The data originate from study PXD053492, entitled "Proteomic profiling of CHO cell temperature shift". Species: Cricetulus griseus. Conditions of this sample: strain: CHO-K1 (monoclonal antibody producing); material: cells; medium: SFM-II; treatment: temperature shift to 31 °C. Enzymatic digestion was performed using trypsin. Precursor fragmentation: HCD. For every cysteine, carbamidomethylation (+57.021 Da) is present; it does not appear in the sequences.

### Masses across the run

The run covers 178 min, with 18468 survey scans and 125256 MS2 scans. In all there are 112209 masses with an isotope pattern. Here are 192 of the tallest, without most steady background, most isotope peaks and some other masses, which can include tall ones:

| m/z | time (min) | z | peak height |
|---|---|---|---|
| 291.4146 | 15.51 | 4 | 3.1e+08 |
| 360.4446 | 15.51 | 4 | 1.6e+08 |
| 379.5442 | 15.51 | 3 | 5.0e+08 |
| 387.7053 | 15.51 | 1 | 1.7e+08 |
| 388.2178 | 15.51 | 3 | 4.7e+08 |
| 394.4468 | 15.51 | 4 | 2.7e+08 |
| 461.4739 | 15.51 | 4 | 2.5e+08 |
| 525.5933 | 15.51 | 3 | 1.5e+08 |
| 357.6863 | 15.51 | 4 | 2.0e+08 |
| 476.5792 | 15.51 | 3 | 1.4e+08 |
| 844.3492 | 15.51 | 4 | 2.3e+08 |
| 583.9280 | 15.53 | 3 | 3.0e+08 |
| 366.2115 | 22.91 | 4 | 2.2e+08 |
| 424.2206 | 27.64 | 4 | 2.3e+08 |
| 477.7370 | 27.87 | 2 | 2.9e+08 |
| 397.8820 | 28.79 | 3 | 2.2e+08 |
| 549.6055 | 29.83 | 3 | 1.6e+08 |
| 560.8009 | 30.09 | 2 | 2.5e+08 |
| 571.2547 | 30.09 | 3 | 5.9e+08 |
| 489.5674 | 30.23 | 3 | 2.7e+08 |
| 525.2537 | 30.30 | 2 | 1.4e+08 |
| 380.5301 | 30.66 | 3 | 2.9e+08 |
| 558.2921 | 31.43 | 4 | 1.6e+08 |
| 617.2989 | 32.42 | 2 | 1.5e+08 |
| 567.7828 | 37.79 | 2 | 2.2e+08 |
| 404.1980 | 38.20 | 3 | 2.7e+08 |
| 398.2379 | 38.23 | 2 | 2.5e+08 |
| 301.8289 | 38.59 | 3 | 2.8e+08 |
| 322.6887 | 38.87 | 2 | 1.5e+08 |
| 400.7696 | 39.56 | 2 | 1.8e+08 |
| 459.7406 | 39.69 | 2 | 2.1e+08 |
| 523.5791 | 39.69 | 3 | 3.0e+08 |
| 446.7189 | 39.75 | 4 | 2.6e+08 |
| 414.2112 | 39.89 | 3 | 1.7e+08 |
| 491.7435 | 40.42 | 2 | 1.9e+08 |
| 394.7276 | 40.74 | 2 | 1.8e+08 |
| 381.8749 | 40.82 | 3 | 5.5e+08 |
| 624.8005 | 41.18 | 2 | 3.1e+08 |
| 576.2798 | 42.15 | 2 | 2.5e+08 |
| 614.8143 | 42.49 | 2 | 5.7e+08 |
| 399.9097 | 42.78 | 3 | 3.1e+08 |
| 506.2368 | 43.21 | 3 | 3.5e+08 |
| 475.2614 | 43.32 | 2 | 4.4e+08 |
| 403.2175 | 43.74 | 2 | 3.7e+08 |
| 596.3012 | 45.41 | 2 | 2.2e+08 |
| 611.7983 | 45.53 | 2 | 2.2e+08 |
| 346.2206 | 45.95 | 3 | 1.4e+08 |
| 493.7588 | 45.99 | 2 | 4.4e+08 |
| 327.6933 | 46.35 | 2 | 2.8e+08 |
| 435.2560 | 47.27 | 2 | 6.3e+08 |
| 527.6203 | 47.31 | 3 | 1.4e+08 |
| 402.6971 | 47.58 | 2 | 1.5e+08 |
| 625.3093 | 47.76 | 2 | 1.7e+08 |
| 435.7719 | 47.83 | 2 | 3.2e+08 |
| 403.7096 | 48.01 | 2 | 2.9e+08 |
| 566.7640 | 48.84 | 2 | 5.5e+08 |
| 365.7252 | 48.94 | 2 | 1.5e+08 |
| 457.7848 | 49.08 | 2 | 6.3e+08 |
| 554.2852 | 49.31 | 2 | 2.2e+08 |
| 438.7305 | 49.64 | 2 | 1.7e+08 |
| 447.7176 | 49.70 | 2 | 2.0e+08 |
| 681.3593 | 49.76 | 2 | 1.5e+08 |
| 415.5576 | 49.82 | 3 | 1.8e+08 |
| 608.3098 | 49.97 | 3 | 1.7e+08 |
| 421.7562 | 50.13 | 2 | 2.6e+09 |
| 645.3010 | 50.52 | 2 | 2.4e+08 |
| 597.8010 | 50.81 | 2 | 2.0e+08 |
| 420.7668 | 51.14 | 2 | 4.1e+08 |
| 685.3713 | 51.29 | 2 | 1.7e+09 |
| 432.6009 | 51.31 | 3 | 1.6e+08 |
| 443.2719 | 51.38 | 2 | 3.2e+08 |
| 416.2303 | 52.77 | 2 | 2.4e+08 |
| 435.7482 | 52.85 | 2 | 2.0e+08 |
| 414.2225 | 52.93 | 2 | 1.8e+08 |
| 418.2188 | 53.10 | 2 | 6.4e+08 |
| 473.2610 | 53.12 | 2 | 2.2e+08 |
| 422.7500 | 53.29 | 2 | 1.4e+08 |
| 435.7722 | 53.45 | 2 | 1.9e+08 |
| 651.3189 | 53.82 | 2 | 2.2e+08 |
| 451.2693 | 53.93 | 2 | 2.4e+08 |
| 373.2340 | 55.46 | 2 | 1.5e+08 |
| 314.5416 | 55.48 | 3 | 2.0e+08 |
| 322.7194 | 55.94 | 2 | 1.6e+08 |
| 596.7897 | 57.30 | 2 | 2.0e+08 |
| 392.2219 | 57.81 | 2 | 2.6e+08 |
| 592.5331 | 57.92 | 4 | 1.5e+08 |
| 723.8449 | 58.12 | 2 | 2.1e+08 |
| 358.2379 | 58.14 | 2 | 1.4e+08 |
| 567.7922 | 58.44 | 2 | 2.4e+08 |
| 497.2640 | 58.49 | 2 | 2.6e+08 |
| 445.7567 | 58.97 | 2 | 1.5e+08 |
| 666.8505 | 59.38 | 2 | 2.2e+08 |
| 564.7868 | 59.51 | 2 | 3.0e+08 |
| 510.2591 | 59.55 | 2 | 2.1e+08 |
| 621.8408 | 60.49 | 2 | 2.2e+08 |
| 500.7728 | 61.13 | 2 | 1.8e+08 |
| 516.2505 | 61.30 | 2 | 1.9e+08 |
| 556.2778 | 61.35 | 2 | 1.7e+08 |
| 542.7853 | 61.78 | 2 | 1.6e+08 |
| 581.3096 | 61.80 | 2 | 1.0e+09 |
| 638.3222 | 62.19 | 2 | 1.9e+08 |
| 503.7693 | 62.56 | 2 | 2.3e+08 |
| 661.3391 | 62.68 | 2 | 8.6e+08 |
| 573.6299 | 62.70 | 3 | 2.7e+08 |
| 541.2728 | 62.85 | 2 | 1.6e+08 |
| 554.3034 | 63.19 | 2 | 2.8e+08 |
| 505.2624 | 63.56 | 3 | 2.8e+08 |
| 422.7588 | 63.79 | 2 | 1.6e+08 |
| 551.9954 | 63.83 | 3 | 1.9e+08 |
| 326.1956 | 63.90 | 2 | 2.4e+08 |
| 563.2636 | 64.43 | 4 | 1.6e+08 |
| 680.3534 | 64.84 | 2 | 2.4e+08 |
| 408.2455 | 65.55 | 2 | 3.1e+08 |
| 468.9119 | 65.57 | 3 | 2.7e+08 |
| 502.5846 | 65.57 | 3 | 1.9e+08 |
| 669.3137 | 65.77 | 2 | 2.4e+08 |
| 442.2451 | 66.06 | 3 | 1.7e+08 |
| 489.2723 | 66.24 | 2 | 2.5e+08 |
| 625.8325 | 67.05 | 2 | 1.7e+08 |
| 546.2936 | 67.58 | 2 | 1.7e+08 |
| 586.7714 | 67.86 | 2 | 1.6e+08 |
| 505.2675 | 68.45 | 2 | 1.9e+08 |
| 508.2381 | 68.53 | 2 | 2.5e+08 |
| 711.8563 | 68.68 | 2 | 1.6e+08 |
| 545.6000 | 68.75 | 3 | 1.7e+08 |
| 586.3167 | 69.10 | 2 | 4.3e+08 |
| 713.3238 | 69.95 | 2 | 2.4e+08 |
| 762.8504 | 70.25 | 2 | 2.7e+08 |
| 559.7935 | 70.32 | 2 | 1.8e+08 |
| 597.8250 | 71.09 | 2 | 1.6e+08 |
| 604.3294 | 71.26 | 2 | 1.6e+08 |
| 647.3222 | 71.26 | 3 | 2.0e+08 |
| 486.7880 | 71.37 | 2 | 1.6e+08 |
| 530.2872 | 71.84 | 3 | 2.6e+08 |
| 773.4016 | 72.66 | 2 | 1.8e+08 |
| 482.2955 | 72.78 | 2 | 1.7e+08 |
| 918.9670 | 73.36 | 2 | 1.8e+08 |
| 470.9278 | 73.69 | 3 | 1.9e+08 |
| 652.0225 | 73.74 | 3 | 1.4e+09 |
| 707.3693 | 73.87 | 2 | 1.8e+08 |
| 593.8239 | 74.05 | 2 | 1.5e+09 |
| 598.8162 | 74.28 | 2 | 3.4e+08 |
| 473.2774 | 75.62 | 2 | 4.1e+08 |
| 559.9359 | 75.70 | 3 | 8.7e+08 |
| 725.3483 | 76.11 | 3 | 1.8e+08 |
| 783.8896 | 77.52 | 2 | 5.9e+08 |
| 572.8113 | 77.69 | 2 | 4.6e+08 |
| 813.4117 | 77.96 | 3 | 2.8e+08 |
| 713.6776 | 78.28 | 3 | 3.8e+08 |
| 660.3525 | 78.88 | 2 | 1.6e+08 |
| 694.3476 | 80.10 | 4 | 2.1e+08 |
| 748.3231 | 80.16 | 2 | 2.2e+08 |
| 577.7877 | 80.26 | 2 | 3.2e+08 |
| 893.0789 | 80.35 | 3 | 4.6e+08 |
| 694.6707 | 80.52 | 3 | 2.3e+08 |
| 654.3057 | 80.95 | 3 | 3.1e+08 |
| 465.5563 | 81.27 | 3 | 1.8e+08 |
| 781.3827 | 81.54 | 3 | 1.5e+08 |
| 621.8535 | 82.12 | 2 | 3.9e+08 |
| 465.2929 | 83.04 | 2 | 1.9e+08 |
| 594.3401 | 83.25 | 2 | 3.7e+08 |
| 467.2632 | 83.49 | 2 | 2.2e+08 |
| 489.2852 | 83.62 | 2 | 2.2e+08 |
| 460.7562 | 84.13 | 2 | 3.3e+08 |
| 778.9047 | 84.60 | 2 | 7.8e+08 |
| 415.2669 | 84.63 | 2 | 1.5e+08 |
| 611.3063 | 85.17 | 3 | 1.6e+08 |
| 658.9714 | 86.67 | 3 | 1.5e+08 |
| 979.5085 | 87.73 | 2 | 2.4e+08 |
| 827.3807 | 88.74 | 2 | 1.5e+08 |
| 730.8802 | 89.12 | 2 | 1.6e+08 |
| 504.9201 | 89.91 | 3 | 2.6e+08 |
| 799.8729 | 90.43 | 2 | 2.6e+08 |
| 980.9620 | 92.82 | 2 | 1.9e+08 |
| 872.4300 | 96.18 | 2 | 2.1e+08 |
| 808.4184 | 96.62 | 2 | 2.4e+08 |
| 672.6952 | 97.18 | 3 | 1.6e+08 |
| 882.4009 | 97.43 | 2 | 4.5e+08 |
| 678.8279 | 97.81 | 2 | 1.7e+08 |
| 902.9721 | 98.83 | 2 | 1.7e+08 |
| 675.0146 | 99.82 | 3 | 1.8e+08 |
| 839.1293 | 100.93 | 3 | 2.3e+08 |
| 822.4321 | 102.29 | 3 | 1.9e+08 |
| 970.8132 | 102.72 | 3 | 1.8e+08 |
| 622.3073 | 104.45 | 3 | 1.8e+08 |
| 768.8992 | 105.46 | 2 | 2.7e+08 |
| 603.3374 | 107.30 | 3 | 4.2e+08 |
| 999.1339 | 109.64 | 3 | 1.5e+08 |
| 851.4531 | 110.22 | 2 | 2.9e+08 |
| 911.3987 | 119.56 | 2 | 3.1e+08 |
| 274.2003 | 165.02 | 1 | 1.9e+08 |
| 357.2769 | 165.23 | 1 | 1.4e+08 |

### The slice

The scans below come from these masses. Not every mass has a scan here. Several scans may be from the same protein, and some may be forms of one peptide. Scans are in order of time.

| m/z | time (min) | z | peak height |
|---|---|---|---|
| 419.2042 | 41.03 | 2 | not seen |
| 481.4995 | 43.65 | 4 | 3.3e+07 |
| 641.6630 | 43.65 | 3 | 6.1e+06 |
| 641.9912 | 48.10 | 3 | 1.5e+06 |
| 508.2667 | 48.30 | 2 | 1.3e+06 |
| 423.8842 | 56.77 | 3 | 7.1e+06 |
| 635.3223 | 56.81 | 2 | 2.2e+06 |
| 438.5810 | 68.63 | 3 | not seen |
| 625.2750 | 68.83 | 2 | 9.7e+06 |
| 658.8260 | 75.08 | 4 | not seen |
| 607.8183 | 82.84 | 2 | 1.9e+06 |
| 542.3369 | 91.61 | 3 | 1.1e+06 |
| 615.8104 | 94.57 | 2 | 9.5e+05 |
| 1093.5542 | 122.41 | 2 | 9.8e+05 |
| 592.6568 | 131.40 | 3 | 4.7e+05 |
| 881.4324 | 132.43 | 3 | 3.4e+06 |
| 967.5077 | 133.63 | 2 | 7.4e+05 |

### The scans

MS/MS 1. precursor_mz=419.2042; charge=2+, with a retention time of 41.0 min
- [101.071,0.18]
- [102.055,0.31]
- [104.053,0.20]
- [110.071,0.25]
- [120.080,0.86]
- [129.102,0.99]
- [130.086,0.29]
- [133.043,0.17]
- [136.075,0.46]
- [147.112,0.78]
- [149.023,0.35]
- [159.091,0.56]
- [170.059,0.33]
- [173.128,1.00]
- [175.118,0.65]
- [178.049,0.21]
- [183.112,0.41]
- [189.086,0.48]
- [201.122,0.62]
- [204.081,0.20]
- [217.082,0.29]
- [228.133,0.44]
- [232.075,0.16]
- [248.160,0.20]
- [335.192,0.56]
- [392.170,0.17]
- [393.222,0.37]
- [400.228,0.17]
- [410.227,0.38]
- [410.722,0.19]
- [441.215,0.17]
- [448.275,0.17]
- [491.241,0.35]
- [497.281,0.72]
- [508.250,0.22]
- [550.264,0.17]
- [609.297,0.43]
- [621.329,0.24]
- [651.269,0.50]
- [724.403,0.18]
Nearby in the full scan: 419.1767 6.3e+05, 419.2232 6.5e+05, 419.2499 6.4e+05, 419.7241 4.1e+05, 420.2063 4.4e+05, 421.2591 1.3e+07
Assignments: 175.118 = y1, 393.222 = y3, 508.250 = y4, 609.297 = y5, 102.055 = a1, 201.122 = a2, 120.080 = immonium F
Peptide candidates:
1. EVTDFAR (probable, 90%)

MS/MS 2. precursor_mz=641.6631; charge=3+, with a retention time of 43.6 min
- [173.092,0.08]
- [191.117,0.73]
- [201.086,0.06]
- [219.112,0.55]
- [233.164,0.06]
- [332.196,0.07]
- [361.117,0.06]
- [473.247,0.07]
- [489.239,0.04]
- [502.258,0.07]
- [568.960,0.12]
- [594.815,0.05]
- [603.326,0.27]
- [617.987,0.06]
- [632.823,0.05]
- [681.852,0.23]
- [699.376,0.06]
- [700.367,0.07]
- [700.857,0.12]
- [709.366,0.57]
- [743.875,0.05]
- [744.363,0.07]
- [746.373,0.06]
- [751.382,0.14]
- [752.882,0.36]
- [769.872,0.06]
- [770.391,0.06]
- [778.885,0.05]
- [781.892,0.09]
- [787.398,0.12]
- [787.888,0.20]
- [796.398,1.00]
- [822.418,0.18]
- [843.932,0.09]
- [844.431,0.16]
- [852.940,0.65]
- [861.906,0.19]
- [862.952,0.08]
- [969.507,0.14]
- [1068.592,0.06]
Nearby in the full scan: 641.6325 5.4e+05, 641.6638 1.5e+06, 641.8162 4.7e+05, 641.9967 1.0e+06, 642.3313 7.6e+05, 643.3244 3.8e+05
Assignments: 489.239 = y5, 699.376 = y7, 1068.592 = y10, 603.326 = y11^2, 709.366 = y13^2, 752.882 = y14^2, 796.398 = y15^2, 852.940 = y16^2, 568.960 = y16^3, 617.987 = y17^3, 219.112 = b2, 332.196 = b3, 594.815 = y11-NH3^2, 700.367 = y13-H2O^2, 700.857 = y13-NH3^2, 743.875 = y14-H2O^2, 744.363 = y14-NH3^2, 787.398 = y15-H2O^2, 787.888 = y15-NH3^2, 843.932 = y16-H2O^2, 844.431 = y16-NH3^2, 191.117 = a2
Peptide candidates:
1. AFLSSPDHVNRPINGNGK (confident, 99%)

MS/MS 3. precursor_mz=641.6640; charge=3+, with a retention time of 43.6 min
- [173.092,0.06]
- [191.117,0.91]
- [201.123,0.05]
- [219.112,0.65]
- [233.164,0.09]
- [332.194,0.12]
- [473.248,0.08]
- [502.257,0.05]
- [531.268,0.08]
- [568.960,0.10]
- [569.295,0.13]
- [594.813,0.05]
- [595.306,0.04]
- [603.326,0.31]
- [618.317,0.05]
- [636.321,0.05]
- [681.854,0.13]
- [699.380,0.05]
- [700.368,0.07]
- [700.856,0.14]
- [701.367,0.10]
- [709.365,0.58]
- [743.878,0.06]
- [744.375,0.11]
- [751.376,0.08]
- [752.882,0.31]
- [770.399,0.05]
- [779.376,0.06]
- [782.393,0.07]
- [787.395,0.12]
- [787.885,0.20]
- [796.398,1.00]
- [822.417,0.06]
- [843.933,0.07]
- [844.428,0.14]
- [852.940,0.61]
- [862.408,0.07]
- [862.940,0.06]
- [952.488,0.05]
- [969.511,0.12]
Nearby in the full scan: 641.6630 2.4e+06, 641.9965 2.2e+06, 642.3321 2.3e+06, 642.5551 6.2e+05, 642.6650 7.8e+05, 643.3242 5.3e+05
The same precursor as scan 2 and at about the same time. Shared peaks include scan 2's b3, y7, y11^2, y13^2, y14^2, y15^2, y16^2 and y16^3.
Assignments: 699.380 = y7, 969.511 = y9, 603.326 = y11^2, 709.365 = y13^2, 752.882 = y14^2, 796.398 = y15^2, 531.268 = y15^3, 852.940 = y16^2, 568.960 = y16^3, 219.112 = b2, 332.194 = b3, 952.488 = y9-NH3, 594.813 = y11-NH3^2, 700.856 = y13-NH3^2, 743.878 = y14-H2O^2, 744.375 = y14-NH3^2, 787.395 = y15-H2O^2, 787.885 = y15-NH3^2, 843.933 = y16-H2O^2, 844.428 = y16-NH3^2, 191.117 = a2, 201.123 = internal LS, 569.295 = y16^3 iso1
Peptide candidates:
1. AFLSSPDHVNRPINGNGK (probable, 90%)

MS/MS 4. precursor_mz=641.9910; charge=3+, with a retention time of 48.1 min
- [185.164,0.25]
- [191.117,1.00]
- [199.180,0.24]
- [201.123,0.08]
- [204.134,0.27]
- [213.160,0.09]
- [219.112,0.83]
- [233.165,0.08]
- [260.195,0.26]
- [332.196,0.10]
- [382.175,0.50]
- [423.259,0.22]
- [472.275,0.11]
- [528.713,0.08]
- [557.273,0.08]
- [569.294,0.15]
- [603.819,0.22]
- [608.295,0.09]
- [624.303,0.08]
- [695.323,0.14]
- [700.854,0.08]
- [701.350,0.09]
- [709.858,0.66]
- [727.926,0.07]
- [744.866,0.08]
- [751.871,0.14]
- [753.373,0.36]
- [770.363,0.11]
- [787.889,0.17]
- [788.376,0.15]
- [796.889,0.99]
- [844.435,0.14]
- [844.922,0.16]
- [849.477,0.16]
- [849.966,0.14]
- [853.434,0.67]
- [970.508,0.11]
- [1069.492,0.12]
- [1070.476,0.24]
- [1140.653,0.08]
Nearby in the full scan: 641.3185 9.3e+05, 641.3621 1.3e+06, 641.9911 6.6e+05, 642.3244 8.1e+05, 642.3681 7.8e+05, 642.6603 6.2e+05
Compared with scan 3, the neutral mass is about 0.98 Da heavier. The peaks in common include scan 3's b2 and b3. Moved by the same mass, divided by the ion's charge: scan 3's y9 to 970.508, y11^2 to 603.819, y13^2 to 709.858, y14^2 to 753.373, y15^2 to 796.889.
Assignments: 204.134 = y2, 970.508 = y9, 603.819 = y11^2, 709.858 = y13^2, 753.373 = y14^2, 796.889 = y15^2, 853.434 = y16^2, 569.294 = y16^3, 219.112 = b2, 332.196 = b3, 700.854 = y13-H2O^2, 701.350 = y13-NH3^2, 744.866 = y14-NH3^2, 787.889 = y15-H2O^2, 788.376 = y15-NH3^2, 844.922 = y16-NH3^2, 191.117 = a2, 201.123 = internal LS
Peptide candidates:
1. AFLSSPDHVNRPINGN(deam)GK (possible, 50%)
2. AFLSSPDHVN(deam)RPINGNGK (unlikely, 25%)
3. AFLSSPDHVNRPIN(deam)GNGK (unlikely, 10%)

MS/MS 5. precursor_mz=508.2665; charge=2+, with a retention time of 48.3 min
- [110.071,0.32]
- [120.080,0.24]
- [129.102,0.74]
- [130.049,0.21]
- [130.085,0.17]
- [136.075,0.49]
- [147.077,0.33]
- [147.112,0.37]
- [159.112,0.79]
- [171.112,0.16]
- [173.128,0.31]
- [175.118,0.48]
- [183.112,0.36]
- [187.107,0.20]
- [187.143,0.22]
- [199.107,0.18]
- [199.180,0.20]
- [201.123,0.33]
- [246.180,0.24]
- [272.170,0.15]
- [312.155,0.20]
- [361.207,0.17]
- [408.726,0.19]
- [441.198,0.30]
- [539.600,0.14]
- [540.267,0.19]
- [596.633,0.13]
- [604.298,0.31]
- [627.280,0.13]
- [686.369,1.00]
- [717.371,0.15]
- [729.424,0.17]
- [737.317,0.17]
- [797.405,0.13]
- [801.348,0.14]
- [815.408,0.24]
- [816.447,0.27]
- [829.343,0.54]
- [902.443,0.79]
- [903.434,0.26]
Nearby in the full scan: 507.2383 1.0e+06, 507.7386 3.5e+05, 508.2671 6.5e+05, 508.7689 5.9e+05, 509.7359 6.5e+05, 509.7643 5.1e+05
Assignments: 147.112 = y1, 246.180 = y2, 361.207 = y3, 686.369 = y6, 815.408 = y7, 902.443 = y8, 201.123 = b2, 129.102 = y1-H2O, 130.085 = y1-NH3, 797.405 = y7-H2O, 183.112 = b2-H2O, 312.155 = b3-H2O, 173.128 = a2, 441.198 = internal PEVD, 540.267 = internal PEVDV
Peptide candidates:
1. ISEPEVDVK (confident, 99%)

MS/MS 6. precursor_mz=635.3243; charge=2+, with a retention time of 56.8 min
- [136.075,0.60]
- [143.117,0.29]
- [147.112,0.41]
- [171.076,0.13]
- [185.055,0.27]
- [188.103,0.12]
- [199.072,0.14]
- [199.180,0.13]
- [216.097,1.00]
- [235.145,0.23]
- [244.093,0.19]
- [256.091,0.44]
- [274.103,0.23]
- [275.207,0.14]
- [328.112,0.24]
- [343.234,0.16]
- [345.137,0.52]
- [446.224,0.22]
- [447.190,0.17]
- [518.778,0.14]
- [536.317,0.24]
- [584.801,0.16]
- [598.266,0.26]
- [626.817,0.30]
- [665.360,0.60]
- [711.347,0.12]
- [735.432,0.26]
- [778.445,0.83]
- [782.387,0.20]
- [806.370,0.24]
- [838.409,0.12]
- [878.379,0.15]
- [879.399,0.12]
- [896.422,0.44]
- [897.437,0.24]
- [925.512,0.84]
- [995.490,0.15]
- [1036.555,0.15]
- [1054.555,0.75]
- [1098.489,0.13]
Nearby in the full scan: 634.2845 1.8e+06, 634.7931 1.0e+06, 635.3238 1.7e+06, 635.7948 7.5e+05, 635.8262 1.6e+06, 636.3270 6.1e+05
Assignments: 147.112 = y1, 275.207 = y2, 536.317 = y4, 665.360 = y5, 778.445 = y6, 925.512 = y7, 1054.555 = y8, 584.801 = y9^2, 216.097 = b2, 345.137 = b3, 518.778 = y8-H2O^2, 199.072 = b2-NH3, 328.112 = b3-NH3, 188.103 = a2, 626.817 = prec-NH3^2, 244.093 = internal NE
Peptide candidates:
1. TNEFLENFKK (confident, 99%)

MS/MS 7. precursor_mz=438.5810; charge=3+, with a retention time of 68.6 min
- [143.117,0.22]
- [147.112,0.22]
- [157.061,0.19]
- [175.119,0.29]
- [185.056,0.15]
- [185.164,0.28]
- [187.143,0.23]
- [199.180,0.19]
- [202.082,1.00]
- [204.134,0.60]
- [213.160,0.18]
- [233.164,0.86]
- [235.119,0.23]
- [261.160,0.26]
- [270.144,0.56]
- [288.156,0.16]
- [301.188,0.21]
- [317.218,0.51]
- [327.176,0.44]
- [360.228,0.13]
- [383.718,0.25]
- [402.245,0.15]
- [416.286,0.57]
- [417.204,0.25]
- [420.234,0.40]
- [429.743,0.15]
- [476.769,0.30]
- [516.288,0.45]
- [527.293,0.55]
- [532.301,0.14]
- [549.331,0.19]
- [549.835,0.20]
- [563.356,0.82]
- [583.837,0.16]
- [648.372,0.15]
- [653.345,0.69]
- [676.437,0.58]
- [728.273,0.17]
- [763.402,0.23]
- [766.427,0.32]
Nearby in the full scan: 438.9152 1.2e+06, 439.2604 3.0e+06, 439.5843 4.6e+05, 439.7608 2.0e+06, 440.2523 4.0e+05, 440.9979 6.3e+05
Assignments: 175.119 = y1, 402.245 = y4, 516.288 = y5, 653.345 = y6, 327.176 = y6^2, 766.427 = y7, 383.718 = y7^2, 476.769 = y9^2, 527.293 = y10^2, 583.837 = y11^2, 261.160 = b2, 233.164 = a2, 270.144 = internal TSV-H2O, 288.156 = internal TSV
Peptide candidates:
1. FLTSVLHNGLGR (confident, 99%)

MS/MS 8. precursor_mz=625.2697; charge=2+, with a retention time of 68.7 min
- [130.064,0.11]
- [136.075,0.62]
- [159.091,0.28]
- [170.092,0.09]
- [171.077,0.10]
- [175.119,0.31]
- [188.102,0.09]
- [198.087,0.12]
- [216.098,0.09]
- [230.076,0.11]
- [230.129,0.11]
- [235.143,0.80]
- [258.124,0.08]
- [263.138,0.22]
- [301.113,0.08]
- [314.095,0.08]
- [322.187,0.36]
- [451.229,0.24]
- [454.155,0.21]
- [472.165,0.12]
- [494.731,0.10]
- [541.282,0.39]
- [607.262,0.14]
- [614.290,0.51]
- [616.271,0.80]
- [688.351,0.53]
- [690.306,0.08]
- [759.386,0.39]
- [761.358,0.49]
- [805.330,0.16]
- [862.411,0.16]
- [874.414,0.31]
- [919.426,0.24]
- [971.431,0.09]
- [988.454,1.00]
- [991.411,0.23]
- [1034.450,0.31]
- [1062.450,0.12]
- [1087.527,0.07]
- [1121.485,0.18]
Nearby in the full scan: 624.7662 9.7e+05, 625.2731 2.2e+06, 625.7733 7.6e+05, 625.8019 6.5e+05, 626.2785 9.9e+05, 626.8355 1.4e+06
Assignments: 175.119 = y1, 322.187 = y2, 451.229 = y3, 614.290 = y4, 761.358 = y5, 862.411 = y6, 919.426 = y7, 1034.450 = y8, 1121.485 = y9, 216.098 = b2, 198.087 = b2-H2O, 314.095 = b3-NH3, 472.165 = b5-NH3, 188.102 = a2, 616.271 = prec-H2O^2, 136.075 = immonium Y
Peptide candidates:
1. QSDGTFYEFR (probable, 90%)

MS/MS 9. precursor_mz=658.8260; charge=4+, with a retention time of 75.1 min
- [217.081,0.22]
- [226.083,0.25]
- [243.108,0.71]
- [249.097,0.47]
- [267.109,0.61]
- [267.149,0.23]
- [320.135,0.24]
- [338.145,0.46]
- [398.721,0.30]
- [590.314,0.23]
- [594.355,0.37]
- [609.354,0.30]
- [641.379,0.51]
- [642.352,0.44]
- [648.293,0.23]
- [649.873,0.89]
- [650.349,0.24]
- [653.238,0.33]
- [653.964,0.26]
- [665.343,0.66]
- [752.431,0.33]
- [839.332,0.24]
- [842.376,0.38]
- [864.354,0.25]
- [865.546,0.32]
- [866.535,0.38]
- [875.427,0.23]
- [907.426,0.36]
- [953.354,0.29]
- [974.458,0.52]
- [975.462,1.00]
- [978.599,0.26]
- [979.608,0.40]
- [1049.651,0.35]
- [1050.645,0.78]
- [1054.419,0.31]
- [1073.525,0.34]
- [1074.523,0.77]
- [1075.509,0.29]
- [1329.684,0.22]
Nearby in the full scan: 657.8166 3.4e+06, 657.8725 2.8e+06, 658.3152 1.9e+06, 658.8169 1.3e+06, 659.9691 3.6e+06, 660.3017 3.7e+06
Assignments: 1329.684 = y12, 665.343 = y12^2, 590.314 = y16^3, 217.081 = b2
Peptide candidates:
1. TDFKEQDPQTLPSHLCTSSLLSK (possible, 60%)
2. something else (possible, 40%)

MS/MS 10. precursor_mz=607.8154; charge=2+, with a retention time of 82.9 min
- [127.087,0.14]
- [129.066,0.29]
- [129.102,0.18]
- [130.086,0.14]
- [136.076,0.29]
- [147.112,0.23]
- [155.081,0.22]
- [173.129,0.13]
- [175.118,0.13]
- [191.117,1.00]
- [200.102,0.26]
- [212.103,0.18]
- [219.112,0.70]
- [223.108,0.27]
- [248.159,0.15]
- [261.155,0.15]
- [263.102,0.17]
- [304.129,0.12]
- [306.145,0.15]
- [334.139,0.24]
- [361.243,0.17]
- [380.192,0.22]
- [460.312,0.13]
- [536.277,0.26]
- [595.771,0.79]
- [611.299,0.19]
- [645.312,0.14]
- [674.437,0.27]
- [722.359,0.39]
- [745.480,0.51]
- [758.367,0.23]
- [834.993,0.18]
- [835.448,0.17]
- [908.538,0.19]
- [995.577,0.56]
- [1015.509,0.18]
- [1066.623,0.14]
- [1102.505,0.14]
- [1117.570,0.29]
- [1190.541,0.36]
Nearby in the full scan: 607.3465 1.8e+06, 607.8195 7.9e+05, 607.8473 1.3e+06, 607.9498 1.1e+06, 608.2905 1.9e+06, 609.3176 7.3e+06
Assignments: 147.112 = y1, 536.277 = y5, 722.359 = y6, 835.448 = y7, 1117.570 = y11, 155.081 = b2, 212.103 = b3, 380.192 = b5, 129.102 = y1-H2O, 130.086 = y1-NH3, 127.087 = a2
Peptide candidates:
1. PGGPALWGNAFK (confident, 99%)

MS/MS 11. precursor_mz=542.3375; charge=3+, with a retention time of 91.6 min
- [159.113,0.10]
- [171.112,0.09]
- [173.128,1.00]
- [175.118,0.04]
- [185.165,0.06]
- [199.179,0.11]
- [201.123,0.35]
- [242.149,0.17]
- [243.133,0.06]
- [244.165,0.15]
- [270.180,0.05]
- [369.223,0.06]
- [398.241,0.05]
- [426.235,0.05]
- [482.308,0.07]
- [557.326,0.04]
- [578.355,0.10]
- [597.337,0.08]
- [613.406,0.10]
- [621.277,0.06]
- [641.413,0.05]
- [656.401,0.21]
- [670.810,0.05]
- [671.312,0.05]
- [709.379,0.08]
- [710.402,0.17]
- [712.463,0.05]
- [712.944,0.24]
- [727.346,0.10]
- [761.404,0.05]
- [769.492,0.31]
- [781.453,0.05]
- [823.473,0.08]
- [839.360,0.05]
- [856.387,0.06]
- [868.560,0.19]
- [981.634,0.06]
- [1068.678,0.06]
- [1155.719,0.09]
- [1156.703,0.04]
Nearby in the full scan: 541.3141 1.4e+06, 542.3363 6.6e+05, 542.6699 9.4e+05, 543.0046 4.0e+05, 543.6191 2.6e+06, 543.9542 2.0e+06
Assignments: 244.165 = y2, 613.406 = y5, 712.463 = y6, 769.492 = y7, 868.560 = y8, 981.634 = y9, 1068.678 = y10, 1155.719 = y11, 578.355 = y11^2, 656.401 = y13^2, 712.944 = y14^2, 201.123 = b2, 557.326 = b6, 482.308 = y4-H2O, 242.149 = y4-NH3^2, 173.128 = a2, 171.112 = internal LG, 270.180 = internal VLG, 398.241 = internal GVLQ
Peptide candidates:
1. TVLGVSSLVGVLQKPK (confident, 99%)

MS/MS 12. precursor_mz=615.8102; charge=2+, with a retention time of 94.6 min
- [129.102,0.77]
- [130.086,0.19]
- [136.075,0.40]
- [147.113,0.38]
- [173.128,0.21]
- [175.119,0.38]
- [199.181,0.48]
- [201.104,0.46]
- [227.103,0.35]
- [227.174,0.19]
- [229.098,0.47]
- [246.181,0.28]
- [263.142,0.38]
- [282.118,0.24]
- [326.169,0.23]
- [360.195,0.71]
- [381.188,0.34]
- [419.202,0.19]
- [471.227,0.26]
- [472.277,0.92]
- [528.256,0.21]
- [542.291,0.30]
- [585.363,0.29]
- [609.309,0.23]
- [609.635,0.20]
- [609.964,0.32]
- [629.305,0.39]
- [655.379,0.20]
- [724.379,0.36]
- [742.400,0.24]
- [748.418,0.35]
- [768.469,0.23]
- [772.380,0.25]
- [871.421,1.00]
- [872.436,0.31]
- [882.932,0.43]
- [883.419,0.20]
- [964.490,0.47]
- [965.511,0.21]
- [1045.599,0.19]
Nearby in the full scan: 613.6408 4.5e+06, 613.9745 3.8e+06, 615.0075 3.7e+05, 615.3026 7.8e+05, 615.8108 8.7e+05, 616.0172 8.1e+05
Assignments: 263.142 = y2, 360.195 = y3, 282.118 = b3, 381.188 = b4, 528.256 = b5, 629.305 = b6, 471.227 = y4-H2O, 724.379 = b7-H2O
Peptide candidates:
1. SGHVFTIEPMI (confident, 99%)

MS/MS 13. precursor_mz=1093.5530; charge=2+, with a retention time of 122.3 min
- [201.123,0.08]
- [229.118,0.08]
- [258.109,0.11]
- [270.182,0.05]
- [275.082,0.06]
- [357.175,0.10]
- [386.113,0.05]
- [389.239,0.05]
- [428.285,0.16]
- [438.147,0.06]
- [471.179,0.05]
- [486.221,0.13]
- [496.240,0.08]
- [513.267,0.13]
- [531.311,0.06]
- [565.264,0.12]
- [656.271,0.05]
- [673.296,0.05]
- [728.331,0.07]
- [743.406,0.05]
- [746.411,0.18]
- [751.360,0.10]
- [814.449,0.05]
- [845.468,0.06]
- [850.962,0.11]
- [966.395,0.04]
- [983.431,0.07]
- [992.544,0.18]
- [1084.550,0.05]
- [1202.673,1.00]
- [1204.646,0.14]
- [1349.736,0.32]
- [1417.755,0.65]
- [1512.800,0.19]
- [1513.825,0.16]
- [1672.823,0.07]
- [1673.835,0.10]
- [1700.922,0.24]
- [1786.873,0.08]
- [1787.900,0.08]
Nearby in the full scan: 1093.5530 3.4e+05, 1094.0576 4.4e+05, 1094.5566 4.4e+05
Assignments: 389.239 = y3, 531.311 = y5, 746.411 = y7, 845.468 = y8, 992.544 = y9, 1202.673 = y11, 1349.736 = y12, 1512.800 = y13, 1672.823 = y14, 1786.873 = y15, 270.182 = b3, 513.267 = b5, 673.296 = b6, 983.431 = b8, 496.240 = b5-NH3, 656.271 = b6-NH3, 966.395 = b8-NH3, 1084.550 = prec-NH3^2, 201.123 = internal VE-CO, 229.118 = internal VE, 275.082 = internal NC, 1673.835 = y14 iso1
Peptide candidates:
1. LGVENCYFPIFVSQAALEK isolated at M+1 (probable, 90%)

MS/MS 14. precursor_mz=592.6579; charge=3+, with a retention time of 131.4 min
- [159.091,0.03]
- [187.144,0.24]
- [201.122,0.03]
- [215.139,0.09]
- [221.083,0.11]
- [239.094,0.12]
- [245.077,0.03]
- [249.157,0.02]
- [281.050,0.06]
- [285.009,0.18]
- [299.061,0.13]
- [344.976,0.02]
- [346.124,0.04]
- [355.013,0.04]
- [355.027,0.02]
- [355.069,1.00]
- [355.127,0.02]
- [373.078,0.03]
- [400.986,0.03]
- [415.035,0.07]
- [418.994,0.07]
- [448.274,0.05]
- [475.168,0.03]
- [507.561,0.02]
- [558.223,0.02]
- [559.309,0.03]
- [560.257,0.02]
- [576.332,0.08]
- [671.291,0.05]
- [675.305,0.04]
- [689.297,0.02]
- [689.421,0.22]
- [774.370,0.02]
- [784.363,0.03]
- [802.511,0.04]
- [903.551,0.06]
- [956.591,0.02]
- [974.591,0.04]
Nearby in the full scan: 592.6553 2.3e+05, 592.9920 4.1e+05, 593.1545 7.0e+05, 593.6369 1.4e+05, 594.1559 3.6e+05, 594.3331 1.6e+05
Assignments: 448.274 = y4, 576.332 = y5, 689.421 = y6, 802.511 = y7, 903.551 = y8, 974.591 = y9, 215.139 = b2, 560.257 = b5, 689.297 = b6, 559.309 = y5-NH3, 956.591 = y9-H2O, 671.291 = b6-H2O, 784.363 = b7-H2O, 187.144 = a2, 346.124 = internal TED, 475.168 = internal TEDE
Peptide candidates:
1. TLTEDEIATILQSTLK (confident, 99%)

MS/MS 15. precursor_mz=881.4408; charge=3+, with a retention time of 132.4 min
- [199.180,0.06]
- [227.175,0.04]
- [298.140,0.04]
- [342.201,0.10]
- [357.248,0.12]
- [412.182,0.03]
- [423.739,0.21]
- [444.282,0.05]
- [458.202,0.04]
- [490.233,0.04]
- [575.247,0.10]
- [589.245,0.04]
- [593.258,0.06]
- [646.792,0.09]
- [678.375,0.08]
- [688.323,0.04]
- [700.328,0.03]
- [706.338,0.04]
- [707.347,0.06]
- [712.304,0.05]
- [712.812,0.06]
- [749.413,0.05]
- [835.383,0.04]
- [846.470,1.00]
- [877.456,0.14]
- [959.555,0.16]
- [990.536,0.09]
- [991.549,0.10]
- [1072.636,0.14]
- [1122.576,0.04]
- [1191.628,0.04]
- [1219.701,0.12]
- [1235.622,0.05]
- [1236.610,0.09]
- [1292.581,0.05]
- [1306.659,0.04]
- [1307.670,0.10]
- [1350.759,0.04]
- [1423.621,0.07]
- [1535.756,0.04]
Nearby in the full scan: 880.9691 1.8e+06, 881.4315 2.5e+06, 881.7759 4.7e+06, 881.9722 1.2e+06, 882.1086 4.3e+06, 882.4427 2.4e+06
Assignments: 357.248 = y3, 444.282 = y4, 678.375 = y6, 749.413 = y7, 846.470 = y8, 423.739 = y8^2, 959.555 = y9, 1072.636 = y10, 1219.701 = y11, 1350.759 = y12, 593.258 = b5, 706.338 = b6, 835.383 = b7, 1292.581 = b11, 1423.621 = b12, 298.140 = b3-H2O, 412.182 = b4-H2O, 575.247 = b5-H2O, 688.323 = b6-H2O
Peptide candidates:
1. ESVNYLESQQNMFLIPASFSPLK (confident, 99%)
Probable co-eluting peptide: ILDIANMLGLSNTVMR (2+, m/z 880.97): 227.175 = b2, 342.201 = b3, 707.347 = y6, 877.456 = y8, 990.536 = y9, 1235.622 = y11, 1306.659 = y12

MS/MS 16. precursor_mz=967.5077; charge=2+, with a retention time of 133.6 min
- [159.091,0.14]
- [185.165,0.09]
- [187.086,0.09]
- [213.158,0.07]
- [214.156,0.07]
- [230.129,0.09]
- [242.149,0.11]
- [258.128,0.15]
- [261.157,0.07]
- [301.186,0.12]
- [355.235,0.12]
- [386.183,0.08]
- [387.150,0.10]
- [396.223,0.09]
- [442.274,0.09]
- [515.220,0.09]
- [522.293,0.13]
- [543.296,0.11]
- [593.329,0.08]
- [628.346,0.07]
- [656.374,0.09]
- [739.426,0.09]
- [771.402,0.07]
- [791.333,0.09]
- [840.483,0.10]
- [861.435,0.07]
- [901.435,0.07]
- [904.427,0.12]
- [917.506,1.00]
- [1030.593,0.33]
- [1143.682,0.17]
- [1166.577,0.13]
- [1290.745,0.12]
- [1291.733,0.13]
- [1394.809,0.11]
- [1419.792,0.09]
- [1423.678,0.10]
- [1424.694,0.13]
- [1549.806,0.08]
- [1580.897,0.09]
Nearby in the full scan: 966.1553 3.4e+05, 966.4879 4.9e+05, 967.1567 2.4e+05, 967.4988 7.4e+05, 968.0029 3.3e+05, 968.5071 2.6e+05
Assignments: 522.293 = y4, 593.329 = y5, 917.506 = y8, 1030.593 = y9, 1143.682 = y10, 1290.745 = y11, 1419.792 = y12, 258.128 = b2, 386.183 = b3, 515.220 = b4, 791.333 = b6, 904.427 = b7, 230.129 = a2, 387.150 = internal QEE, 396.223 = internal PNLA, 543.296 = internal PNLAF, 656.374 = internal PNLAFI, 159.091 = immonium W
Peptide candidates:
1. AWQEEFLIPNLAFIDK (confident, 99%)

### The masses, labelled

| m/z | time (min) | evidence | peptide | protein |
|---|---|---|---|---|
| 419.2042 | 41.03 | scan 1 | EVTDFAR | Mrpl43 |
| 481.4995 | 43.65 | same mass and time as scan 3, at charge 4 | AFLSSPDHVNRPINGNGK | Gstp1 |
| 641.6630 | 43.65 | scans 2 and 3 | AFLSSPDHVNRPINGNGK | Gstp1 |
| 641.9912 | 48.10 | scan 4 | AFLSSPDHVNRPINGN(deam)GK (site uncertain) | Gstp1 |
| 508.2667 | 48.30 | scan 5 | ISEPEVDVK | Ltn1 |
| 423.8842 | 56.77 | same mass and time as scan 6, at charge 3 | TNEFLENFKK | Nipsnap homolog 3B (A0A8C2MY18) |
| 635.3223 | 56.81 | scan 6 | TNEFLENFKK | Nipsnap homolog 3B (A0A8C2MY18) |
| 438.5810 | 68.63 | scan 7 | FLTSVLHNGLGR | Mrpl43 |
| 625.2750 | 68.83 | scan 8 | QSDGTFYEFR | Nipsnap homolog 3B (A0A8C2MY18) |
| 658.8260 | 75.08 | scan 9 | TDFKEQDPQTLPSHLCTSSLLSK (uncertain) | Ltn1, if the peptide is right |
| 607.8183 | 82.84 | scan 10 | PGGPALWGNAFK | Nipsnap homolog 3B (A0A8C2MY18) |
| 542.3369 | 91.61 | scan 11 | TVLGVSSLVGVLQKPK | Ltn1 |
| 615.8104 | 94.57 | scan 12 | SGHVFTIEPMI | Metap1 |
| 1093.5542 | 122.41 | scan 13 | LGVENCYFPIFVSQAALEK isolated at M+1 | EPRS1 |
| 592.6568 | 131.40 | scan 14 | TLTEDEIATILQSTLK | Stk4 |
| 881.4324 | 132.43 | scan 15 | ESVNYLESQQNMFLIPASFSPLK | Nipsnap homolog 3B (A0A8C2MY18) |
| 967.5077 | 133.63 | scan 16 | AWQEEFLIPNLAFIDK | Nipsnap homolog 3B (A0A8C2MY18) |

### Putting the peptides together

- Scans 1 and 7: 2 peptides of Large ribosomal subunit protein mL43 (Mrpl43, A0A3L7HY73). These scans cover residues 10-21 and 50-56 of its 159 residues.
- Scans 5 and 11: 2 peptides of E3 ubiquitin-protein ligase listerin (Ltn1, A0A8C2MX58). These scans cover residues 533-557 of its 1798 residues. Scan 9 may belong here too.
- Scans 6, 8, 10, 15 and 16: 5 peptides of Nipsnap homolog 3B (LOC100760938, A0A8C2MY18). These scans cover residues 31-40, 49-58, 108-123, 155-166 and 225-247 of its 247 residues.